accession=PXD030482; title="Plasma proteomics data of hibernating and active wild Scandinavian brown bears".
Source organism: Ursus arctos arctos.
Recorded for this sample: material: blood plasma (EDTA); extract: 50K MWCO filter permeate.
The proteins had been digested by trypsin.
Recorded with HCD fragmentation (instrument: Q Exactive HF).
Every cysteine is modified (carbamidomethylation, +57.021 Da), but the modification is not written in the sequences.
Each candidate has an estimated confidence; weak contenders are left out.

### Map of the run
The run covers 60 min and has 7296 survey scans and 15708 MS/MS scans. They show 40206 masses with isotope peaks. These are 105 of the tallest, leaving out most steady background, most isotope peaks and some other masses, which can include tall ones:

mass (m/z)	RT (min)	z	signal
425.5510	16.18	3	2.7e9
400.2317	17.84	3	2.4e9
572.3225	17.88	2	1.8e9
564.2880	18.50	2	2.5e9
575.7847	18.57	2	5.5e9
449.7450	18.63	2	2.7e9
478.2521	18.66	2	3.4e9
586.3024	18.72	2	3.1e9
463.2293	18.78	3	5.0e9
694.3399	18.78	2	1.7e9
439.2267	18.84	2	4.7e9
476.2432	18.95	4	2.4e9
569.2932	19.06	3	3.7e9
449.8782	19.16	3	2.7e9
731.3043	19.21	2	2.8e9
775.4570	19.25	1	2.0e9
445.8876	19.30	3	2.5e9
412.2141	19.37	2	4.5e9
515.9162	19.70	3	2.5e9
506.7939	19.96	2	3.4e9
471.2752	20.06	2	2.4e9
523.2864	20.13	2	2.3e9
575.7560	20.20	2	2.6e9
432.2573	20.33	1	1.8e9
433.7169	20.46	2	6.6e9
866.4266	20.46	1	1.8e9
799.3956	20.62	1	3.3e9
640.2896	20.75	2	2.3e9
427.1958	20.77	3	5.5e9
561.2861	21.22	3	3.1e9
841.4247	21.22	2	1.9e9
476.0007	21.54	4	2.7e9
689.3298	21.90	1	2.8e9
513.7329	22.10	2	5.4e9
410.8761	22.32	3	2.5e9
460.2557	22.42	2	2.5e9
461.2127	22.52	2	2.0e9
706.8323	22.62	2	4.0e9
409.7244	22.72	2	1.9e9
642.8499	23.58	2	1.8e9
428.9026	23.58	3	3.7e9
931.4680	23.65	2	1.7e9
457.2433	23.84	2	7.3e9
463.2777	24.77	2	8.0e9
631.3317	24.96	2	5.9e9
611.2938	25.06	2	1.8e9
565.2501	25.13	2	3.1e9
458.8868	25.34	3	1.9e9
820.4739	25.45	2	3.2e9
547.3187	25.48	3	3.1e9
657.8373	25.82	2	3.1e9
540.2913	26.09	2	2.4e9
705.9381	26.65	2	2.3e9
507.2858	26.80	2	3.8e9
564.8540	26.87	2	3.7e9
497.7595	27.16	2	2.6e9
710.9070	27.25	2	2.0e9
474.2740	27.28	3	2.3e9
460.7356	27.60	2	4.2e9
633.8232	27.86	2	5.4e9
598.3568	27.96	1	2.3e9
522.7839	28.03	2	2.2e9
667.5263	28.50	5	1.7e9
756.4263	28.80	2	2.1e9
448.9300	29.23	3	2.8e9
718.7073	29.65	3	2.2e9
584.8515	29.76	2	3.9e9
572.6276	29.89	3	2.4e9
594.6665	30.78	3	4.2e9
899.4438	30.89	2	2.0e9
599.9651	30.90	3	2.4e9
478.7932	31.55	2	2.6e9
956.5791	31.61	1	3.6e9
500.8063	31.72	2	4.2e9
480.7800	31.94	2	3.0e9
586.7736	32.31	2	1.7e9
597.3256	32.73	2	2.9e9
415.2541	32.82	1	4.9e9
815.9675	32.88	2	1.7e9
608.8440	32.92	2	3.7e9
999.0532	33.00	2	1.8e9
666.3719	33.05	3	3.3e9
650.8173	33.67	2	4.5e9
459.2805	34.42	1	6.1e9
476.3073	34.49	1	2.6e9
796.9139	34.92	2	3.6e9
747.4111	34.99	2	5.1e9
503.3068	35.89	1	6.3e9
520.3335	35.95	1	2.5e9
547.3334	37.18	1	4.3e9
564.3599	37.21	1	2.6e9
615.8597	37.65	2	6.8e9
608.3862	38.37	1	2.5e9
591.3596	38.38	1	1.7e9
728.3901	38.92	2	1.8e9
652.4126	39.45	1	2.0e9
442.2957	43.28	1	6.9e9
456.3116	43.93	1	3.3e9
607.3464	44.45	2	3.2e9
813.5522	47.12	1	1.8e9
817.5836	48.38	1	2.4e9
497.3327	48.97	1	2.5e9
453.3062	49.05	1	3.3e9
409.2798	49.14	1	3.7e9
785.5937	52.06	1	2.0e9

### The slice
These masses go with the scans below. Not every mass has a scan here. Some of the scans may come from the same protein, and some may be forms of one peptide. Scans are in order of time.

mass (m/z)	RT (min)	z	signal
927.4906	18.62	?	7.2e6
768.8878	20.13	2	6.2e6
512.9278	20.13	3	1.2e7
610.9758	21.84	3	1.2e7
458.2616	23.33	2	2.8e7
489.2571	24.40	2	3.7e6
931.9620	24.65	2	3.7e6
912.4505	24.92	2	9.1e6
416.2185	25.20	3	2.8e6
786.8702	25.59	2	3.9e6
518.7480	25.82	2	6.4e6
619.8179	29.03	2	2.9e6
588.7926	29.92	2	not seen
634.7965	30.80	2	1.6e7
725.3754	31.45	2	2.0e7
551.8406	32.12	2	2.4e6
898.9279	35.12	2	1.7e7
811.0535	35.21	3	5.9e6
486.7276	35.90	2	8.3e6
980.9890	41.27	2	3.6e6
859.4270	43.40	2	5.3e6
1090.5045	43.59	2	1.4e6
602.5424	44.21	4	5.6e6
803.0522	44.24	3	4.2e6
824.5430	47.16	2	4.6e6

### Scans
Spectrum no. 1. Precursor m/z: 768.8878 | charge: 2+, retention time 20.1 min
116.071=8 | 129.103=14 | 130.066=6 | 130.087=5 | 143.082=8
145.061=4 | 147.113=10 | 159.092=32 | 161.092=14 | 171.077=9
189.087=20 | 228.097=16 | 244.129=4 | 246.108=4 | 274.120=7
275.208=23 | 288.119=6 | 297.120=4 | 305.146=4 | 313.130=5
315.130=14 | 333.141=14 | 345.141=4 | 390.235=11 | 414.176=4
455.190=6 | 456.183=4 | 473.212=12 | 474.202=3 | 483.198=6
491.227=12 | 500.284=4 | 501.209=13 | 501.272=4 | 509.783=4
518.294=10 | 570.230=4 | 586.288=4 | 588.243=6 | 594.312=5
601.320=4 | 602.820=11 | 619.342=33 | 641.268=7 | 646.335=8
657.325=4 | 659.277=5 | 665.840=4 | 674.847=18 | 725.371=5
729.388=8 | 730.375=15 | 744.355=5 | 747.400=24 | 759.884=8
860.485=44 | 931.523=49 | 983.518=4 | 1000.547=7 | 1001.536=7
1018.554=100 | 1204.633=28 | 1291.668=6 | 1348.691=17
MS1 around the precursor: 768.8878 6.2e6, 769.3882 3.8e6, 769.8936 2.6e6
Candidate: STGSWSALQTQDKK - 0.99
Ions assigned: 147.113 (y1); 275.208 (y2); 390.235 (y3); 518.294 (y4); 619.342 (y5); 747.400 (y6); 860.485 (y7); 931.523 (y8); 1018.554 (y9); 509.783 (y9²⁺); 1204.633 (y10); 602.820 (y10²⁺); 1291.668 (y11); 646.335 (y11²⁺); 1348.691 (y12); 674.847 (y12²⁺); 725.371 (y13²⁺); 189.087 (b2); 246.108 (b3); 333.141 (b4); 129.103 (y1-H2O); 130.087 (y1-NH3); 500.284 (y4-H2O); 501.272 (y4-NH3); 729.388 (y6-H2O); 730.375 (y6-NH3); 1000.547 (y9-H2O); 1001.536 (y9-NH3); 594.312 (y10-NH3²⁺); 665.840 (y12-H2O²⁺); 171.077 (b2-H2O); 228.097 (b3-H2O); 315.130 (b4-H2O); 501.209 (b5-H2O); 588.243 (b6-H2O); 659.277 (b7-H2O); 161.092 (a2); 305.146 (a4); 759.884 (precursor-H2O²⁺); 145.061 (int(GS)); 244.129 (int(DK)); 274.120 (int(SW)); 345.141 (int(TQD)); 159.092 (imm. W)

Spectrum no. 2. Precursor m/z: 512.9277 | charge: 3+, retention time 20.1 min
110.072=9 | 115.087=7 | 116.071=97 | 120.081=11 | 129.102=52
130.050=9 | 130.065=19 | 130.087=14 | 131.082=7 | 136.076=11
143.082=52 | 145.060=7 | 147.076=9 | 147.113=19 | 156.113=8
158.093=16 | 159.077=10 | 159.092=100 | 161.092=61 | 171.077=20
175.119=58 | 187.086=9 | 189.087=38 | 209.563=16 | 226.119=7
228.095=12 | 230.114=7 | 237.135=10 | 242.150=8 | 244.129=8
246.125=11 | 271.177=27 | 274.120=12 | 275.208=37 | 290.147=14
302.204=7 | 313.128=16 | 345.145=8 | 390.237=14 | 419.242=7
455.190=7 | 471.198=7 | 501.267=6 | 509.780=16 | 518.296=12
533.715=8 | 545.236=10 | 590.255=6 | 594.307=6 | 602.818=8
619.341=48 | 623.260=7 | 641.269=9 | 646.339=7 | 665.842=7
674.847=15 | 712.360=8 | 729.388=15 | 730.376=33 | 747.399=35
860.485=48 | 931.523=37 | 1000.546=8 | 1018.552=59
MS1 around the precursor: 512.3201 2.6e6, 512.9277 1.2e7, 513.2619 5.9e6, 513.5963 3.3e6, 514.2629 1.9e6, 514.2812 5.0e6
Same neutral mass as scan 1, in a different charge state and at about the same time. Recurring here: scan 1's y6, y7, y8, y9, y9²⁺, y10²⁺, y11²⁺ and y12²⁺.
Candidate: STGSWSALQTQDKK - 0.99
Ions assigned: 147.113 (y1); 275.208 (y2); 390.237 (y3); 518.296 (y4); 619.341 (y5); 747.399 (y6); 860.485 (y7); 931.523 (y8); 1018.552 (y9); 509.780 (y9²⁺); 602.818 (y10²⁺); 646.339 (y11²⁺); 674.847 (y12²⁺); 189.087 (b2); 129.102 (y1-H2O); 130.087 (y1-NH3); 501.267 (y4-NH3); 729.388 (y6-H2O); 730.376 (y6-NH3); 1000.546 (y9-H2O); 594.307 (y10-NH3²⁺); 665.842 (y12-H2O²⁺); 171.077 (b2-H2O); 228.095 (b3-H2O); 161.092 (a2); 131.082 (int(TG-CO)); 145.060 (int(GS)); 159.077 (int(TG)); 230.114 (int(QT)); 242.150 (int(LQ)); 244.129 (int(DK)); 246.125 (int(SW-CO)); 274.120 (int(SW)); 159.092 (imm. W)

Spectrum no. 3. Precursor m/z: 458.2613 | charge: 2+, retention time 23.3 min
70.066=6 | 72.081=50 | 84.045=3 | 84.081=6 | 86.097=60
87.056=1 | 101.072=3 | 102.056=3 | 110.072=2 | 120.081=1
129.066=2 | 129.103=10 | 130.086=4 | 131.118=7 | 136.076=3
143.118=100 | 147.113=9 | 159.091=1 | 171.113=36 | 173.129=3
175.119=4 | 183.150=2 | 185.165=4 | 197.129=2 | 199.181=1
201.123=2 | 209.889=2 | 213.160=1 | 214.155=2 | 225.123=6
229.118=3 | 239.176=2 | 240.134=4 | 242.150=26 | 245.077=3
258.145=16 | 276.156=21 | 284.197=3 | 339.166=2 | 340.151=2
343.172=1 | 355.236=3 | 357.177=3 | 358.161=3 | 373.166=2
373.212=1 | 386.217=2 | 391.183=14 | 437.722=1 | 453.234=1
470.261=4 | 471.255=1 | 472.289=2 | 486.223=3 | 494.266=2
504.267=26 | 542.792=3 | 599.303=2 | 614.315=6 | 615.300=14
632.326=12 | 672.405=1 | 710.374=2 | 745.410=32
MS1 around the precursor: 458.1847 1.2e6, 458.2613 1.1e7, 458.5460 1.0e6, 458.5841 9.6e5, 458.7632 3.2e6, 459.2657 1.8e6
Candidate: AVLQLDEK - 0.99
Ions assigned: 147.113 (y1); 276.156 (y2); 391.183 (y3); 504.267 (y4); 632.326 (y5); 745.410 (y6); 373.212 (y6²⁺); 171.113 (b2); 284.197 (b3); 129.103 (y1-H2O); 130.086 (y1-NH3); 258.145 (y2-H2O); 614.315 (y5-H2O); 615.300 (y5-NH3); 143.118 (a2); 185.165 (int(VL-CO)); 201.123 (int(LD-CO)); 213.160 (int(VL)); 214.155 (int(LQ-CO)); 229.118 (int(LD)); 242.150 (int(LQ)); 245.077 (int(DE)); 340.151 (int(LDE-H2O)); 355.236 (int(LQL)); 357.177 (int(QLD)); 358.161 (int(LDE)); 470.261 (int(LQLD)); 486.223 (int(QLDE)); 72.081 (imm. V); 84.045 (imm. E-H2O); 84.081 (imm. K-NH3); 86.097 (imm. L/I); 101.072 (imm. Q); 102.056 (imm. E)

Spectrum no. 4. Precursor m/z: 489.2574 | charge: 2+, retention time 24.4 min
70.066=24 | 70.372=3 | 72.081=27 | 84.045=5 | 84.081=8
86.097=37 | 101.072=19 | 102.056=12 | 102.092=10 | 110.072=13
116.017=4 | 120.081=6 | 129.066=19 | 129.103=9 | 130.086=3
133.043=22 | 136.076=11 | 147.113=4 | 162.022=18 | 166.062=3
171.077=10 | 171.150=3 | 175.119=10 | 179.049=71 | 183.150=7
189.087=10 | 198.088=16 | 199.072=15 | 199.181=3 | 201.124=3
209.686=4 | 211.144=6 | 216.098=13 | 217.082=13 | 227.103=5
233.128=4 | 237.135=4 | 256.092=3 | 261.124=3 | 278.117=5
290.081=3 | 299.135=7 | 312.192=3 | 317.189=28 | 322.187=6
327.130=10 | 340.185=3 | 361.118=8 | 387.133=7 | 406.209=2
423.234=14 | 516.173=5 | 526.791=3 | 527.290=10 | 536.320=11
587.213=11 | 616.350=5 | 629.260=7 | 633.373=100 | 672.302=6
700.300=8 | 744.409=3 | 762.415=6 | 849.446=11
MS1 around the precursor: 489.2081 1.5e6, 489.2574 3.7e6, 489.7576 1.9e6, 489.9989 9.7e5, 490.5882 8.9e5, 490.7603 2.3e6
Candidate: GASEPLTFR - 0.99
Ions assigned: 175.119 (y1); 322.187 (y2); 423.234 (y3); 536.320 (y4); 633.373 (y5); 317.189 (y5²⁺); 762.415 (y6); 849.446 (y7); 129.066 (b2); 216.098 (b3); 406.209 (y3-NH3); 616.350 (y5-NH3); 744.409 (y6-H2O); 198.088 (b3-H2O); 327.130 (b4-H2O); 101.072 (a2); 183.150 (int(PL-CO)); 189.087 (int(SE-CO)); 199.072 (int(SE-H2O)); 211.144 (int(PL)); 217.082 (int(SE)); 227.103 (int(EP)); 312.192 (int(PLT)); 340.185 (int(EPL)); 70.066 (imm. P); 84.045 (imm. E-H2O); 86.097 (imm. L/I); 102.056 (imm. E); 120.081 (imm. F)

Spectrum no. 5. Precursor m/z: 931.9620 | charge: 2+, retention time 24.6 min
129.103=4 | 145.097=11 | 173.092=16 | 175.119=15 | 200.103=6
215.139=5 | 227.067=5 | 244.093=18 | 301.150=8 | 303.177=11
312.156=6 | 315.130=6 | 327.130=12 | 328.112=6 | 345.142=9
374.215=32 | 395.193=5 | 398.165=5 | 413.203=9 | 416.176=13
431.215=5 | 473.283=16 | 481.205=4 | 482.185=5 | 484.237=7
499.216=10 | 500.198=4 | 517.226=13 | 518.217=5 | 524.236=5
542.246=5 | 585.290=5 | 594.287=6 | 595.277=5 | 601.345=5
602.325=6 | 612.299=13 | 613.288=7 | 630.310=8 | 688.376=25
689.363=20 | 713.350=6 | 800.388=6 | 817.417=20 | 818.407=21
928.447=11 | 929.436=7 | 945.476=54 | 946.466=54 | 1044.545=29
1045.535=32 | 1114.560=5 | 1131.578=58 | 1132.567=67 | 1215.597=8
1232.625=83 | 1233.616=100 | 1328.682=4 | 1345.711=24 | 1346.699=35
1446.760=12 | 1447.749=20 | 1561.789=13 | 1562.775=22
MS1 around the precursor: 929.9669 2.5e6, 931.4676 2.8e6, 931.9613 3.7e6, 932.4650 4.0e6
Candidate: TAQDTLTSVQESQVAQR selected as M+1 - 0.40 or TAQDTLTSVQESQ[+0.9840]VAQR - 0.25 or TAQDTLTSVQ[+0.9840]ESQVAQR - 0.20
Ions assigned for the leading candidate: 175.119 (y1); 303.177 (y2); 374.215 (y3); 473.283 (y4); 601.345 (y5); 688.376 (y6); 817.417 (y7); 945.476 (y8); 1044.545 (y9); 1131.578 (y10); 1232.625 (y11); 1345.711 (y12); 1446.760 (y13); 1561.789 (y14); 173.092 (b2); 301.150 (b3); 416.176 (b4); 517.226 (b5); 630.310 (b6); 928.447 (y8-NH3); 1114.560 (y10-NH3); 1215.597 (y11-NH3); 1328.682 (y12-NH3); 398.165 (b4-H2O); 499.216 (b5-H2O); 500.198 (b5-NH3); 612.299 (b6-H2O); 613.288 (b6-NH3); 713.350 (b7-H2O); 800.388 (b8-H2O); 145.097 (a2); 200.103 (int(AQ)); 215.139 (int(TL)); 244.093 (int(QD)); 315.130 (int(AQD)); 327.130 (int(QDT-H2O)); 345.142 (int(QDT)); 431.215 (int(DTLT))

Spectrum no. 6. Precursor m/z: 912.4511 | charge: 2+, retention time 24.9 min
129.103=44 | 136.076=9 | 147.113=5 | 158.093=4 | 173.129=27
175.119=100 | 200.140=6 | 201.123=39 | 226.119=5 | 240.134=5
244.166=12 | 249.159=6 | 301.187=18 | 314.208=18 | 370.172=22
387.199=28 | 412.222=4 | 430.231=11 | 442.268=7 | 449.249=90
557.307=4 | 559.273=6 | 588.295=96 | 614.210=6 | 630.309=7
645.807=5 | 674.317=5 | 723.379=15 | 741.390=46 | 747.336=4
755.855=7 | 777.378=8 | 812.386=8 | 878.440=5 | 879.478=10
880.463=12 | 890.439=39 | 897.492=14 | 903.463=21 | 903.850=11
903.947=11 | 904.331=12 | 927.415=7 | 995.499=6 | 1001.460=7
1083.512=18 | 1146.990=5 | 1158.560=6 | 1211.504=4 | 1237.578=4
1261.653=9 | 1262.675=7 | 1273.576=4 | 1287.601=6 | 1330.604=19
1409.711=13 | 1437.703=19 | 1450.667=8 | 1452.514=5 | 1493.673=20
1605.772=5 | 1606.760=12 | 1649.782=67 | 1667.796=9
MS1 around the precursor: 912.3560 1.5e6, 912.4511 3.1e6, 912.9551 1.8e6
Candidate: TVIYGDYDRPSGIPDR - 0.75
Ions assigned: 175.119 (y1); 387.199 (y3); 557.307 (y5); 741.390 (y7); 897.492 (y8); 449.249 (y8²⁺); 588.295 (y10²⁺); 645.807 (y11²⁺); 674.317 (y12²⁺); 755.855 (y13²⁺); 201.123 (b2); 314.208 (b3); 812.386 (b7); 927.415 (b8); 1083.512 (b9); 1437.703 (b13); 1649.782 (b15); 158.093 (y1-NH3); 370.172 (y3-NH3); 723.379 (y7-H2O); 879.478 (y8-H2O); 880.463 (y8-NH3); 995.499 (y9-NH3); 1158.560 (y10-NH3); 1273.576 (y11-NH3); 1330.604 (y12-NH3); 1493.673 (y13-NH3); 747.336 (y13-NH3²⁺); 1605.772 (y14-H2O); 1606.760 (y14-NH3); 173.129 (a2); 1409.711 (a13); 136.076 (imm. Y)

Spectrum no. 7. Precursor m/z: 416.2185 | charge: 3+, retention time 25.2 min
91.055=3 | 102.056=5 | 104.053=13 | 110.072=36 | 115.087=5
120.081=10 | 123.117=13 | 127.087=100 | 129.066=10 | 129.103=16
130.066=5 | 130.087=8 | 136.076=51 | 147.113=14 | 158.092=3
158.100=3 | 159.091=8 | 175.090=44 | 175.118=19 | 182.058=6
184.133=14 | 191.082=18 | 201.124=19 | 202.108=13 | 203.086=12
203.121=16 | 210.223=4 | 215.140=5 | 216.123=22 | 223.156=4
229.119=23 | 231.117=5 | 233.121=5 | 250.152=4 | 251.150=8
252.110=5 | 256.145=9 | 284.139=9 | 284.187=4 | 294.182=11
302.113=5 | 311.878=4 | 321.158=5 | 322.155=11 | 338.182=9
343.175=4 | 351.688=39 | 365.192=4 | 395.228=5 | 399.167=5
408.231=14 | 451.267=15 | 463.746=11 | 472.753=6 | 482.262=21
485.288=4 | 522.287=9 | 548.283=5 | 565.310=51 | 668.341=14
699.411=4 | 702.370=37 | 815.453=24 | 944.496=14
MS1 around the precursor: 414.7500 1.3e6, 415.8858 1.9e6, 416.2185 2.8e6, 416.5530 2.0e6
Candidate: AMVELHNLYR selected as M+1 - 0.99
Ions assigned: 175.118 (y1); 338.182 (y2); 451.267 (y3); 565.310 (y4); 702.370 (y5); 351.688 (y5²⁺); 815.453 (y6); 408.231 (y6²⁺); 944.496 (y7); 472.753 (y7²⁺); 522.287 (y8²⁺); 203.086 (b2); 158.092 (y1-NH3); 321.158 (y2-NH3); 548.283 (y4-NH3); 343.175 (y5-NH3²⁺); 463.746 (y7-H2O²⁺); 175.090 (a2); 201.124 (int(VE-CO)); 203.121 (int(MV-CO)); 223.156 (int(LH-CO)); 229.119 (int(VE)); 231.117 (int(MV)); 251.150 (int(LH)); 252.110 (int(HN)); 365.192 (int(LHN)); 102.056 (imm. E); 104.053 (imm. M); 110.072 (imm. H); 136.076 (imm. Y)

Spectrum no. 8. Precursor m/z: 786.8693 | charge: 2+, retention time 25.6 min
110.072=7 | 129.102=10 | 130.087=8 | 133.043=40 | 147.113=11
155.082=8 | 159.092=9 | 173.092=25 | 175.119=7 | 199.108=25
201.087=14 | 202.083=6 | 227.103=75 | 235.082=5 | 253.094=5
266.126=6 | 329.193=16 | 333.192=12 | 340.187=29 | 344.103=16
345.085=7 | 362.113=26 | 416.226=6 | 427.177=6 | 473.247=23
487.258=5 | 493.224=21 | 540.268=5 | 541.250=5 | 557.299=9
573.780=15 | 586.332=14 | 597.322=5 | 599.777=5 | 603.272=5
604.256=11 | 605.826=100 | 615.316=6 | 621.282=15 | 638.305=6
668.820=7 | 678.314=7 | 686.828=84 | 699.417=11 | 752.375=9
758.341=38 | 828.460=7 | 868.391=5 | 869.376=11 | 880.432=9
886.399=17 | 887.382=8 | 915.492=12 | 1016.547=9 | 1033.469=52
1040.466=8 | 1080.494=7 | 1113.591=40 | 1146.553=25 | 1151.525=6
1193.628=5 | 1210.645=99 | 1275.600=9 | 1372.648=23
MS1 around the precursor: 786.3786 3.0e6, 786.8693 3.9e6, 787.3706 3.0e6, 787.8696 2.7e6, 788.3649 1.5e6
Candidate: AEPEIFQHQCWK - 0.99
Ions assigned: 147.113 (y1); 333.192 (y2); 493.224 (y3); 621.282 (y4); 758.341 (y5); 886.399 (y6); 1033.469 (y7); 1146.553 (y8); 573.780 (y8²⁺); 1275.600 (y9); 638.305 (y9²⁺); 1372.648 (y10); 686.828 (y10²⁺); 201.087 (b2); 540.268 (b5); 129.102 (y1-H2O); 130.087 (y1-NH3); 603.272 (y4-H2O); 604.256 (y4-NH3); 869.376 (y6-NH3); 678.314 (y10-NH3²⁺); 173.092 (a2); 340.187 (int(PEI)); 487.258 (int(PEIF)); 541.250 (int(FQHQ)); 615.316 (int(PEIFQ)); 752.375 (int(PEIFQH)); 110.072 (imm. H); 133.043 (imm. C(cam)); 159.092 (imm. W)

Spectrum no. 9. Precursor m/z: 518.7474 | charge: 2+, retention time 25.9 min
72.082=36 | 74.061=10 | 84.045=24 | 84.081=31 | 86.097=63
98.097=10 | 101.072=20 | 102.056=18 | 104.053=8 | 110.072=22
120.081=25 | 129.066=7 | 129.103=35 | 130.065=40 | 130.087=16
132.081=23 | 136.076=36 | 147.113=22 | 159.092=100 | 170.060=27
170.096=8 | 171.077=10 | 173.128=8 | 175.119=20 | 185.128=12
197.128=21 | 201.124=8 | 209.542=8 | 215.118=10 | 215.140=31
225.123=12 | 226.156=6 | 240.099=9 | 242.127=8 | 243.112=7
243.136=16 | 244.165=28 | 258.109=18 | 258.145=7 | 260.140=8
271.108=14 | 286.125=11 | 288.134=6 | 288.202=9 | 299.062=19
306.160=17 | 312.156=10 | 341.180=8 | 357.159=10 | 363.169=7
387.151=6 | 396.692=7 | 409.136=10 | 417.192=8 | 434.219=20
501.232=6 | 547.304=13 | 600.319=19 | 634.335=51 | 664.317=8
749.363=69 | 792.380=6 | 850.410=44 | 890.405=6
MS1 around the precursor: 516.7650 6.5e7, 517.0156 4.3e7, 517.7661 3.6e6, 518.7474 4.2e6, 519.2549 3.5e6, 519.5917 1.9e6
Candidate: WTDSLQMR - 0.99
Ions assigned: 175.119 (y1); 306.160 (y2); 434.219 (y3); 547.304 (y4); 634.335 (y5); 749.363 (y6); 850.410 (y7); 288.134 (b2); 417.192 (y3-NH3); 260.140 (a2); 74.061 (imm. T); 84.045 (imm. Q-NH3); 86.097 (imm. L/I); 101.072 (imm. Q); 104.053 (imm. M); 159.092 (imm. W)

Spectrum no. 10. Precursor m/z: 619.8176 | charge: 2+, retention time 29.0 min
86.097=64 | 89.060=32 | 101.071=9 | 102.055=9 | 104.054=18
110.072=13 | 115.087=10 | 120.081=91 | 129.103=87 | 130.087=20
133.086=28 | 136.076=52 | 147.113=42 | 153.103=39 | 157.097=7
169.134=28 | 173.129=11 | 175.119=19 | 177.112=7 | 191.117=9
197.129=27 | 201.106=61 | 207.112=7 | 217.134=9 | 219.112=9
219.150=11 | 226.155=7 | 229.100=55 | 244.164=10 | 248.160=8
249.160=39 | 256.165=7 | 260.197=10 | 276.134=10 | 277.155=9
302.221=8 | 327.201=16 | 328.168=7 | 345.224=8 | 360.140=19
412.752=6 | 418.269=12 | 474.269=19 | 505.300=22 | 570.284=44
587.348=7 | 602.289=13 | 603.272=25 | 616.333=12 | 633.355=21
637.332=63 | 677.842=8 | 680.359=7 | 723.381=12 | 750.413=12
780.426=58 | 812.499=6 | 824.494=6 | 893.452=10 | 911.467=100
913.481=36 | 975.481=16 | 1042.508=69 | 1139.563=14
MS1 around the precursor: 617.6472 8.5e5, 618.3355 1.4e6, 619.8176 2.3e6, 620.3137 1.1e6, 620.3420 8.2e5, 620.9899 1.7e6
Candidate: VPMMFQSGTIK - 0.99
Ions assigned: 147.113 (y1); 260.197 (y2); 418.269 (y4); 505.300 (y5); 633.355 (y6); 780.426 (y7); 911.467 (y8); 1042.508 (y9); 1139.563 (y10); 570.284 (y10²⁺); 197.129 (b2); 328.168 (b3); 129.103 (y1-H2O); 130.087 (y1-NH3); 616.333 (y6-NH3); 893.452 (y8-H2O); 169.134 (a2); 201.106 (int(PM-CO)); 229.100 (int(PM)); 276.134 (int(FQ)); 360.140 (int(PMM)); 86.097 (imm. L/I); 101.071 (imm. Q); 104.054 (imm. M); 120.081 (imm. F)

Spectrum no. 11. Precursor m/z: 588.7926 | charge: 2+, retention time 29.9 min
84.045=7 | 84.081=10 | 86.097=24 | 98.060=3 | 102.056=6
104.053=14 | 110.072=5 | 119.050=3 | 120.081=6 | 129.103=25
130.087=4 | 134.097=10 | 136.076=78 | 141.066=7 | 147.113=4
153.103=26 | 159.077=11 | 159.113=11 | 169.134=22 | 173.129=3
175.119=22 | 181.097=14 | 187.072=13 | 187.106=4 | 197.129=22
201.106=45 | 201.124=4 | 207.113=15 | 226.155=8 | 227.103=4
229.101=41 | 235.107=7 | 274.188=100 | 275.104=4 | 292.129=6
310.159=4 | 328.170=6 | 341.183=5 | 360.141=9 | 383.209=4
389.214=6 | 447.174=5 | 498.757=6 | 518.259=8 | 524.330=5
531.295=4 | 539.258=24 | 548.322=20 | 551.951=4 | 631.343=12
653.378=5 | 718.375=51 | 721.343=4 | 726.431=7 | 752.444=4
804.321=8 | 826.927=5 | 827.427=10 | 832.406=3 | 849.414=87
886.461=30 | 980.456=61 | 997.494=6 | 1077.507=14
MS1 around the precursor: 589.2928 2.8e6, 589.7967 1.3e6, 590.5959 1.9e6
Candidate: VPMMSLEDVR - 0.99
Ions assigned: 175.119 (y1); 274.188 (y2); 389.214 (y3); 518.259 (y4); 631.343 (y5); 718.375 (y6); 849.414 (y7); 980.456 (y8); 1077.507 (y9); 539.258 (y9²⁺); 197.129 (b2); 328.170 (b3); 310.159 (b3-H2O); 169.134 (a2); 173.129 (int(SL-CO)); 201.106 (int(PM-CO)); 201.124 (int(SL)); 229.101 (int(PM)); 360.141 (int(PMM)); 447.174 (int(PMMS)); 84.045 (imm. E-H2O); 86.097 (imm. L/I); 102.056 (imm. E); 104.053 (imm. M)

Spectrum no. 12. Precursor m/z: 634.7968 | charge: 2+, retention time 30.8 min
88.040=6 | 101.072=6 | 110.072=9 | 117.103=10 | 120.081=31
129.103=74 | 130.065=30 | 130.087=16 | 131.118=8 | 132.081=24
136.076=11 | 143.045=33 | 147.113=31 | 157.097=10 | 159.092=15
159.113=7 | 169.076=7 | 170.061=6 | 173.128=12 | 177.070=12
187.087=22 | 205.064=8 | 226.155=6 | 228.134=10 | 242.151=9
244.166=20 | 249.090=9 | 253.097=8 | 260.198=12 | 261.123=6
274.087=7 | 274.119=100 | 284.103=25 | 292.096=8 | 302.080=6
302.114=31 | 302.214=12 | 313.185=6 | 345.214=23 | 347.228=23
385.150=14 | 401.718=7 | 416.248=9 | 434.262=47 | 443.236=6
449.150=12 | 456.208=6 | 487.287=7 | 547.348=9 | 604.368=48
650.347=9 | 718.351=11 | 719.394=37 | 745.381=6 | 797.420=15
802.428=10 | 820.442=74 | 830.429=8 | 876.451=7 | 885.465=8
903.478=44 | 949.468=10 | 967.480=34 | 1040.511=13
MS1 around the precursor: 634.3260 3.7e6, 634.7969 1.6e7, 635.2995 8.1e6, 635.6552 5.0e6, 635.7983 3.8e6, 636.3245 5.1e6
Candidate: DWM[+15.9949]TDGISSLK - 0.99
Ions assigned: 147.113 (y1); 260.198 (y2); 347.228 (y3); 434.262 (y4); 547.348 (y5); 604.368 (y6); 719.394 (y7); 820.442 (y8); 967.480 (y9); 302.114 (b2); 449.150 (b3); 129.103 (y1-H2O); 130.087 (y1-NH3); 416.248 (y4-H2O); 802.428 (y8-H2O); 401.718 (y8-H2O²⁺); 903.478 (y9-CH4SO); 949.468 (y9-H2O); 284.103 (b2-H2O); 385.150 (b3-CH4SO); 88.040 (a1); 274.119 (a2); 249.090 (int(M[+15.9949]T)); 159.092 (imm. W)

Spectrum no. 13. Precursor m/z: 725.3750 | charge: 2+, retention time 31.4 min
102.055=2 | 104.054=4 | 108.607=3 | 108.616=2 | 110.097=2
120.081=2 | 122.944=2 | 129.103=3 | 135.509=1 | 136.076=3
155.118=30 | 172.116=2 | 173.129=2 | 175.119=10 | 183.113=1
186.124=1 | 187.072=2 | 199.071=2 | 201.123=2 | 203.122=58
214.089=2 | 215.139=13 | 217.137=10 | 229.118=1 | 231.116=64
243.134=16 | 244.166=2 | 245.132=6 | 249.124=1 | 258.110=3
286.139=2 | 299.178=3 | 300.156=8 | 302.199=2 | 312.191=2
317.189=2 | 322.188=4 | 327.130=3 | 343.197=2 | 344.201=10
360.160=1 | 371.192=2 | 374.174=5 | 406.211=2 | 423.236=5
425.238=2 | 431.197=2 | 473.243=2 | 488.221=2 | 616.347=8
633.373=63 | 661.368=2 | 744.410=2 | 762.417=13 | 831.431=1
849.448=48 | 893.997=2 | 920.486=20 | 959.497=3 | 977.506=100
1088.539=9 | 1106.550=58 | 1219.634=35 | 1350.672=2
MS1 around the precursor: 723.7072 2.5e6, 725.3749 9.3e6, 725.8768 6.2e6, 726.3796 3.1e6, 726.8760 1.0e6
Against scan 4, the neutral mass is about 472.24 Da heavier. The peaks in common include scan 4's y1, y2, y3, y5, y6 and y7.
Candidate: VMLEGASEPLTFR - 0.99
Ions assigned: 175.119 (y1); 322.188 (y2); 423.236 (y3); 633.373 (y5); 762.417 (y6); 849.448 (y7); 920.486 (y8); 977.506 (y9); 1106.550 (y10); 1219.634 (y11); 1350.672 (y12); 231.116 (b2); 344.201 (b3); 473.243 (b4); 406.211 (y3-NH3); 616.347 (y5-NH3); 744.410 (y6-H2O); 831.431 (y7-H2O); 959.497 (y9-H2O); 1088.539 (y10-H2O); 203.122 (a2); 187.072 (int(EG)); 215.139 (int(LT)); 217.137 (int(ML-CO)); 243.134 (int(LE)); 245.132 (int(ML)); 249.124 (int(TF)); 258.110 (int(EGA)); 300.156 (int(LEG)); 312.191 (int(PLT)); 371.192 (int(LEGA)); 374.174 (int(MLE)); 431.197 (int(MLEG)); 102.055 (imm. E); 104.054 (imm. M); 120.081 (imm. F)

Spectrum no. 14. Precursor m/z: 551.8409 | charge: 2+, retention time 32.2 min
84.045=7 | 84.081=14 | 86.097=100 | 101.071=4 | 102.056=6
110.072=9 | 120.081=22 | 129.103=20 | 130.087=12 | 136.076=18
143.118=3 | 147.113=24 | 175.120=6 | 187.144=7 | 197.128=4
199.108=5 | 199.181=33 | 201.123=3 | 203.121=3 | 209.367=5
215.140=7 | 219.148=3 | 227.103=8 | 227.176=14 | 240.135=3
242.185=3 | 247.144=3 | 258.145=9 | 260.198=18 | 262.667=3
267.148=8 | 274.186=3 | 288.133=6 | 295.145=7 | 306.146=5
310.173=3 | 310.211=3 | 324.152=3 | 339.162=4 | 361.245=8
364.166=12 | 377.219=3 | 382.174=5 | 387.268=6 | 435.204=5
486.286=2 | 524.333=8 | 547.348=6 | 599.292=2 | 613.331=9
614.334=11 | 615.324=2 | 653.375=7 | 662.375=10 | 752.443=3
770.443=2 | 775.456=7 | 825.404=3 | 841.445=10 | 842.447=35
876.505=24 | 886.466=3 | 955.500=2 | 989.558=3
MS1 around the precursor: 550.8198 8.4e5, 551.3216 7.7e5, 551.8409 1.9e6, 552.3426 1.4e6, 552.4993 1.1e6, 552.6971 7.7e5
Candidate: ILTLDSVTLK - 0.99
Ions assigned: 147.113 (y1); 260.198 (y2); 361.245 (y3); 547.348 (y5); 662.375 (y6); 775.456 (y7); 876.505 (y8); 227.176 (b2); 129.103 (y1-H2O); 130.087 (y1-NH3); 242.185 (y2-H2O); 310.211 (b3-H2O); 199.181 (a2); 187.144 (int(LT-CO)); 197.128 (int(LT-H2O)); 201.123 (int(VT)); 215.140 (int(LT)); 84.081 (imm. K-NH3); 86.097 (imm. L/I)

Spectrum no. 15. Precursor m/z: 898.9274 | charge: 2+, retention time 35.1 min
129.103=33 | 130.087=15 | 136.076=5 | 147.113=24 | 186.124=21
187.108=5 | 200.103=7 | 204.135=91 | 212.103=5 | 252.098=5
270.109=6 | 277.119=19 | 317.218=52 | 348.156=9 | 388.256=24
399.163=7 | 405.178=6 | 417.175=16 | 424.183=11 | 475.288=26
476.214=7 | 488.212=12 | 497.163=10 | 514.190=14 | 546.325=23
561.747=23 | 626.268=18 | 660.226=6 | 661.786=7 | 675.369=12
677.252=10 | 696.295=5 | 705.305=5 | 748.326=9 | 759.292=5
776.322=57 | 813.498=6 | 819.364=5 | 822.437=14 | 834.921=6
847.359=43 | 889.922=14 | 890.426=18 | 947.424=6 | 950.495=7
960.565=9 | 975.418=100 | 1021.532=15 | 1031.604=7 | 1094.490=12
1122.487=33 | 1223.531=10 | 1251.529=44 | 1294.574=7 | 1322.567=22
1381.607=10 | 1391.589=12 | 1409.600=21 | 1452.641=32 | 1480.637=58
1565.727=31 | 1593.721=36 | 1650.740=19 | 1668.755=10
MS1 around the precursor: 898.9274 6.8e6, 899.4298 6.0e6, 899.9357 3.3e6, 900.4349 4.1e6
Candidate: no peptide assigned

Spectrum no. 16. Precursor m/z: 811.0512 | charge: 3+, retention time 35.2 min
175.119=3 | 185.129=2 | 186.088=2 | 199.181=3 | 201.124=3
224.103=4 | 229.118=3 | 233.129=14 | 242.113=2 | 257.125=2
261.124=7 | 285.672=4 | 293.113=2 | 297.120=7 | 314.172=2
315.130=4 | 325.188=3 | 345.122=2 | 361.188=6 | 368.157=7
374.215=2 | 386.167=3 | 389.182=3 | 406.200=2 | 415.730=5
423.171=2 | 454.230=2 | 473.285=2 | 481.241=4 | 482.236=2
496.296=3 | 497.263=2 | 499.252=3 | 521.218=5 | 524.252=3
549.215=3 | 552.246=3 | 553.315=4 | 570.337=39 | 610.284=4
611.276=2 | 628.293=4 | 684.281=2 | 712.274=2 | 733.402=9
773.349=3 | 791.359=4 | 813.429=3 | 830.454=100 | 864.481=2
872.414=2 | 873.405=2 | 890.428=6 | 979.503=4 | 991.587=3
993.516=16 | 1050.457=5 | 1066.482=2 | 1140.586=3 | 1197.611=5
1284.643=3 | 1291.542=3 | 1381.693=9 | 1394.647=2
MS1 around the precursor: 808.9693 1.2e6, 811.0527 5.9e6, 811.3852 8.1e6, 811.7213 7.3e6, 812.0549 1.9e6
Candidate: EGQALEYVCPSGFYPYPVQAR - 0.99
Ions assigned: 175.119 (y1); 374.215 (y3); 473.285 (y4); 570.337 (y5); 285.672 (y5²⁺); 733.402 (y6); 830.454 (y7); 415.730 (y7²⁺); 993.516 (y8); 497.263 (y8²⁺); 1140.586 (y9); 1197.611 (y10); 1284.643 (y11); 1381.693 (y12); 315.130 (b3); 386.167 (b4); 499.252 (b5); 628.293 (b6); 791.359 (b7); 890.428 (b8); 1050.457 (b9); 553.315 (y5-NH3); 813.429 (y7-NH3); 297.120 (b3-H2O); 368.157 (b4-H2O); 481.241 (b5-H2O); 610.284 (b6-H2O); 773.349 (b7-H2O); 872.414 (b8-H2O); 873.405 (b8-NH3); 185.129 (int(AL)); 186.088 (int(GQ)); 224.103 (int(PSG-H2O)); 233.129 (int(YP-CO)); 242.113 (int(PSG)); 257.125 (int(GQA)); 261.124 (int(YP)); 293.113 (int(EY)); 314.172 (int(ALE)); 325.188 (int(PVQ)); 345.122 (int(CPS)); 389.182 (int(PSGF)); 406.200 (int(LEY)); 423.171 (int(YVC)); 552.246 (int(PSGFY))

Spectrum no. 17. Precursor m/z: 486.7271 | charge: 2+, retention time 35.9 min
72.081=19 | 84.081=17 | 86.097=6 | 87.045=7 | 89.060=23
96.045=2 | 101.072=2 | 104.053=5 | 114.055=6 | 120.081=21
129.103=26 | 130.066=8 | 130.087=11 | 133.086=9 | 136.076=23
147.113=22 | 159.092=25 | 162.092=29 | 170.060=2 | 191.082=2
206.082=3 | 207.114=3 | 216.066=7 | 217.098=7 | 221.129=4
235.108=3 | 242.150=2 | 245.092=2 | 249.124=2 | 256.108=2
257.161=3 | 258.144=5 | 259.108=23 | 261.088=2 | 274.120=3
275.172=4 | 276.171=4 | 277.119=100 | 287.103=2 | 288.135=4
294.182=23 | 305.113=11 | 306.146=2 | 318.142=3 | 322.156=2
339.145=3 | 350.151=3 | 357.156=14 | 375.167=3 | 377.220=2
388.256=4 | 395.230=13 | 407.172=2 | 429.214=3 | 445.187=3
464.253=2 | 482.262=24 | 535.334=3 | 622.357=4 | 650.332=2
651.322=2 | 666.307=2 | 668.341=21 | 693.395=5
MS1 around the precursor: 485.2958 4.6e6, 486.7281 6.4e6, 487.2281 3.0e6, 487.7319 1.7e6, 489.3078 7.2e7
Candidate: [+26.0157]-DYWSTFK - 0.80
Ions assigned: 147.113 (y1); 294.182 (y2); 395.230 (y3); 482.262 (y4); 668.341 (y5); 305.113 (b2); 129.103 (y1-H2O); 130.087 (y1-NH3); 276.171 (y2-H2O); 377.220 (y3-H2O); 464.253 (y4-H2O); 650.332 (y5-H2O); 287.103 (b2-H2O); 114.055 (a1); 277.119 (a2); 221.129 (int(TF-CO)); 249.124 (int(TF)); 256.108 (int(WS-H2O)); 274.120 (int(WS)); 322.156 (int(YW-CO)); 350.151 (int(YW)); 357.156 (int(WST-H2O)); 375.167 (int(WST)); 84.081 (imm. K-NH3); 120.081 (imm. F); 136.076 (imm. Y); 159.092 (imm. W)

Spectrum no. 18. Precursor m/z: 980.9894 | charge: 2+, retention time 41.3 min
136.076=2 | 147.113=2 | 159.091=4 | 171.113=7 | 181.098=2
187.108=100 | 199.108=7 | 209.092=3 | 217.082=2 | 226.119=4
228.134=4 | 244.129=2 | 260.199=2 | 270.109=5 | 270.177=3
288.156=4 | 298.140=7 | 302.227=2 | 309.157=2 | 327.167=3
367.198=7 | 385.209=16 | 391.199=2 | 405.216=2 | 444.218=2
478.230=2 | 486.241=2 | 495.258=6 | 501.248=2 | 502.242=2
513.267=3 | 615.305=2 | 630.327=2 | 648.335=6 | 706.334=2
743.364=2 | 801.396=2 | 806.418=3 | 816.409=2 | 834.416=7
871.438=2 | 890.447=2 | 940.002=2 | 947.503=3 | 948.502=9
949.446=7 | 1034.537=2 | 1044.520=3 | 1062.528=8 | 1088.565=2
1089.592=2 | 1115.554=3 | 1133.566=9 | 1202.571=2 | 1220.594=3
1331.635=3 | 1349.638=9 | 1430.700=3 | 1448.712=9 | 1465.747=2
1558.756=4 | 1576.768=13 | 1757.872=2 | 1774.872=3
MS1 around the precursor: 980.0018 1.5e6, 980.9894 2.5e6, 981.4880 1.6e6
Candidate: DKFSGLWDLASEVQPTPA - 0.99
Ions assigned: 187.108 (y2); 288.156 (y3); 385.209 (y4); 513.267 (y5); 244.129 (b2); 391.199 (b3); 478.230 (b4); 648.335 (b6); 834.416 (b7); 949.446 (b8); 1062.528 (b9); 1133.566 (b10); 1220.594 (b11); 1349.638 (b12); 1448.712 (b13); 1576.768 (b14); 1774.872 (b16); 367.198 (y4-H2O); 495.258 (y5-H2O); 1465.747 (y14-H2O); 226.119 (b2-H2O); 630.327 (b6-H2O); 816.409 (b7-H2O); 1044.520 (b9-H2O); 1115.554 (b10-H2O); 1331.635 (b12-H2O); 1430.700 (b13-H2O); 1558.756 (b14-H2O); 806.418 (a7); 1034.537 (a9); 171.113 (int(GL)); 181.098 (int(PT-H2O)); 199.108 (int(PT)); 217.082 (int(SE)); 228.134 (int(VQ)); 309.157 (int(QPT-H2O)); 327.167 (int(QPT)); 405.216 (int(FSGL)); 159.091 (imm. W)

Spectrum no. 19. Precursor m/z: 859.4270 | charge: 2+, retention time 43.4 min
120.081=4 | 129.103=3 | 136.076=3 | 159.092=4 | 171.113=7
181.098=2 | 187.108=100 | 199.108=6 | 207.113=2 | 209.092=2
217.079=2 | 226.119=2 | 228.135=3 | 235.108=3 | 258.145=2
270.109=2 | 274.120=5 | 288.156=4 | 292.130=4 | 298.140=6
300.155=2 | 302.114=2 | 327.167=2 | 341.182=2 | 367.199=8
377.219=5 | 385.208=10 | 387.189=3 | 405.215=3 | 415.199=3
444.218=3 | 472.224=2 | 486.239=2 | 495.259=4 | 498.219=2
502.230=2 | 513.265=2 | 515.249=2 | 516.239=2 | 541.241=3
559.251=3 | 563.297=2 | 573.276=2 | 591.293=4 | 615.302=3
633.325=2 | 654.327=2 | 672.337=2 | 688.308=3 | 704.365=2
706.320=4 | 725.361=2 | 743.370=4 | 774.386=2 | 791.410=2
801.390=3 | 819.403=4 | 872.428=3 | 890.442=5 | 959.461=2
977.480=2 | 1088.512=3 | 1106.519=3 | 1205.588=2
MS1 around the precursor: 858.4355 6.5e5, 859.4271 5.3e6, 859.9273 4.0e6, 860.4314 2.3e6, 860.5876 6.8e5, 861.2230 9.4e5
Against scan 18, the neutral mass is about 243.12 Da lighter. Shared peaks include that scan's y2, y3, y4 and y5. Shifted by that mass: scan 18's b4 to 235.108 (b2 here), b6 to 405.215 (b4 here), b7 to 591.293 (b5 here), b8 to 706.320 (b6 here), b9 to 819.403 (b7 here).
Candidate: FSGLWDLASEVQPTPA - 0.99
Ions assigned: 187.108 (y2); 288.156 (y3); 385.208 (y4); 513.265 (y5); 235.108 (b2); 292.130 (b3); 405.215 (b4); 591.293 (b5); 706.320 (b6); 819.403 (b7); 890.442 (b8); 977.480 (b9); 1106.519 (b10); 1205.588 (b11); 367.199 (y4-H2O); 495.259 (y5-H2O); 274.120 (b3-H2O); 688.308 (b6-H2O); 801.390 (b7-H2O); 872.428 (b8-H2O); 959.461 (b9-H2O); 1088.512 (b10-H2O); 207.113 (a2); 377.219 (a4); 563.297 (a5); 791.410 (a7); 171.113 (int(GL)); 181.098 (int(PT-H2O)); 199.108 (int(PT)); 226.119 (int(QP)); 228.135 (int(VQ)); 258.145 (int(SGL)); 300.155 (int(DLA)); 302.114 (int(WD)); 327.167 (int(QPT)); 387.189 (int(DLAS)); 415.199 (int(LWD)); 472.224 (int(GLWD)); 486.239 (int(WDLA)); 120.081 (imm. F); 159.092 (imm. W)

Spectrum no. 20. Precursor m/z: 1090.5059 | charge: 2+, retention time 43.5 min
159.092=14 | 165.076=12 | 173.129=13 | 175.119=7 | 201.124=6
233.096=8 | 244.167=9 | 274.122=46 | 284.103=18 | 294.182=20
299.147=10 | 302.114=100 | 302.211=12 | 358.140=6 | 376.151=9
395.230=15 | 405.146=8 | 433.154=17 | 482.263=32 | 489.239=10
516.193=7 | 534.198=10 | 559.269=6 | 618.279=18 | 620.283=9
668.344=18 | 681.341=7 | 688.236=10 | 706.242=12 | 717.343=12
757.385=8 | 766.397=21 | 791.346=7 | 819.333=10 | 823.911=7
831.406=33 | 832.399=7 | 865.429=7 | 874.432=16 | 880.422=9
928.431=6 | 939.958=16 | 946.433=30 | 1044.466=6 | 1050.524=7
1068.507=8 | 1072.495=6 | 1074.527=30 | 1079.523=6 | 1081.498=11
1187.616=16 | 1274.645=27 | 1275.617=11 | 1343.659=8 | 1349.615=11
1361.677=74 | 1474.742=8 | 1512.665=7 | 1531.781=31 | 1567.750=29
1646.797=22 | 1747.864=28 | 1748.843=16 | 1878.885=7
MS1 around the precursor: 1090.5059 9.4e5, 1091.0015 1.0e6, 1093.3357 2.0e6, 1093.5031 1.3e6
Candidate: DWMTDGISSLKDYWSTFK - 0.99
Ions assigned: 294.182 (y2); 395.230 (y3); 482.263 (y4); 668.344 (y5); 831.406 (y6); 946.433 (y7); 1074.527 (y8); 1187.616 (y9); 1274.645 (y10); 1361.677 (y11); 681.341 (y11²⁺); 1474.742 (y12); 1531.781 (y13); 766.397 (y13²⁺); 1646.797 (y14); 823.911 (y14²⁺); 1747.864 (y15); 874.432 (y15²⁺); 1878.885 (y16); 939.958 (y16²⁺); 302.114 (b2); 433.154 (b3); 534.198 (b4); 706.242 (b6); 819.333 (b7); 1349.615 (b12); 1512.665 (b13); 928.431 (y7-H2O); 1343.659 (y11-H2O); 757.385 (y13-H2O²⁺); 865.429 (y15-H2O²⁺); 284.103 (b2-H2O); 516.193 (b4-H2O); 688.236 (b6-H2O); 274.122 (a2); 791.346 (a7); 1081.498 (precursor-H2O²⁺); 173.129 (int(IS-CO)); 201.124 (int(IS)); 233.096 (int(MT)); 405.146 (int(MTDG)); 159.092 (imm. W)

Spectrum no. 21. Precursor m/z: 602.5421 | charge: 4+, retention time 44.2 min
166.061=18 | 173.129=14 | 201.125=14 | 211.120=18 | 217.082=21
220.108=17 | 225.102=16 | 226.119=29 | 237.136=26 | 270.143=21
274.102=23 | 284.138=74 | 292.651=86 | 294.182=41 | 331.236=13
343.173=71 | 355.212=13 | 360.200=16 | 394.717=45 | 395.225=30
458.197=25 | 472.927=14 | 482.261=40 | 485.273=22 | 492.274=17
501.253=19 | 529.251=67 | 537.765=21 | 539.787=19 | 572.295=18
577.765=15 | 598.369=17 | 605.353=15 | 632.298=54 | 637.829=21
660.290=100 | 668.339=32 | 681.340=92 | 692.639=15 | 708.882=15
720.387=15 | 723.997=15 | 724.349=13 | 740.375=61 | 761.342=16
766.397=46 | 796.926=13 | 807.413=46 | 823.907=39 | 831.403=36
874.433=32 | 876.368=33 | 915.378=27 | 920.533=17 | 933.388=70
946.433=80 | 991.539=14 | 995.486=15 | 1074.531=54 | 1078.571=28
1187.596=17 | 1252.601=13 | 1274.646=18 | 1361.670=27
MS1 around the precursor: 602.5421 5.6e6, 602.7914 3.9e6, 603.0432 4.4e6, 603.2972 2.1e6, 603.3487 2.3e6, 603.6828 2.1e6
Against scan 20, the neutral mass is about 227.14 Da heavier. Recurring here: scan 20's y8, y9, y10, y11, y11²⁺, y13²⁺, y14²⁺ and y15²⁺. Shifted by that mass: scan 20's b2 to 529.251 (b4 here), b3 to 660.290 (b5 here), b4 to 761.342 (b6 here), b6 to 933.388 (b8 here).
Candidate: ARDWMTDGISSLKDYWSTFK - 0.99
Ions assigned: 294.182 (y2); 395.225 (y3); 482.261 (y4); 668.339 (y5); 831.403 (y6); 946.433 (y7); 1074.531 (y8); 537.765 (y8²⁺); 1187.596 (y9); 1274.646 (y10); 637.829 (y10²⁺); 1361.670 (y11); 681.340 (y11²⁺); 766.397 (y13²⁺); 823.907 (y14²⁺); 874.433 (y15²⁺); 343.173 (b3); 529.251 (b4); 660.290 (b5); 761.342 (b6); 876.368 (b7); 933.388 (b8); 211.120 (b2-NH3); 915.378 (b8-H2O); 458.197 (b8-H2O²⁺); 501.253 (a4); 632.298 (a5); 173.129 (int(IS-CO)); 201.125 (int(IS)); 217.082 (int(TD)); 274.102 (int(TDG))

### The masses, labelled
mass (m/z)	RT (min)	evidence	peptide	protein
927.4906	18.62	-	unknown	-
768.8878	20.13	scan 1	STGSWSALQTQDKK	CFB
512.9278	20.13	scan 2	STGSWSALQTQDKK	CFB
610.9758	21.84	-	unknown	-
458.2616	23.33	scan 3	AVLQLDEK	Serpina6
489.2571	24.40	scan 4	GASEPLTFR	Serpina6
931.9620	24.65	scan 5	TAQDTLTSVQESQVAQR selected as M+1 (modification uncertain)	APOC3
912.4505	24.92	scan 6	TVIYGDYDRPSGIPDR (uncertain)	-
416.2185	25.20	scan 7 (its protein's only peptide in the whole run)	AMVELHNLYR selected as M+1	PI16 (rests on one peptide)
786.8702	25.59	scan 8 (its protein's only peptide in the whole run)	AEPEIFQHQCWK	CD59 (rests on one peptide)
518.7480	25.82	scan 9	WTDSLQMR	SERPINA3
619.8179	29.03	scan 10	VPMMFQSGTIK	Serpina6
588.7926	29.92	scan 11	VPMMSLEDVR	SERPINA3
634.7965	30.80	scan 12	DWM[+15.9949]TDGISSLK	APOC3
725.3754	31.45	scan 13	VMLEGASEPLTFR	Serpina6
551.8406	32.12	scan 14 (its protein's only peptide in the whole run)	ILTLDSVTLK	Low affinity immunoglobulin gamma Fc region receptor III-A (A0A452R8H0) (rests on one peptide)
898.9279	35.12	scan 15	unknown	-
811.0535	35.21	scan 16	EGQALEYVCPSGFYPYPVQAR	CFB
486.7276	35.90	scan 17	[+26.0157]-DYWSTFK (uncertain)	APOC3, if the peptide is right
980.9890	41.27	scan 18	DKFSGLWDLASEVQPTPA	APOC3
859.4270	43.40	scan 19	FSGLWDLASEVQPTPA	APOC3
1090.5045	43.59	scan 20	DWMTDGISSLKDYWSTFK	APOC3
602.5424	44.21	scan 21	ARDWMTDGISSLKDYWSTFK	APOC3
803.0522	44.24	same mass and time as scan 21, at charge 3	ARDWMTDGISSLKDYWSTFK	APOC3
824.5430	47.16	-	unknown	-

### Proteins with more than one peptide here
- Scans 1, 2 and 16: 2 peptides of Complement factor B (CFB, A0A452SH51, Ursus americanus). These scans cover residues 54-74 and 78-91 of its 768 residues.
- Scans 3, 4, 10 and 13: 4 peptides of Corticosteroid-binding globulin (Serpina6, B2D1U1, Ursus arctos). These scans cover residues 231-241, 349-356 and 366-378 of its 405 residues.
- Scans 5, 12, 18, 19, 20 and 21: 6 peptides of Apolipoprotein C-III (APOC3, A0A452S109, Ursus americanus). These scans cover residues 42-96 of its 100 residues. Scan 17 may belong here too.
- Scans 9 and 11: 2 peptides of Alpha-1-antichymotrypsin isoform X1 (SERPINA3, A0A384CNB1, Ursus maritimus). These scans cover residues 310-319 and 368-375 of its 492 residues.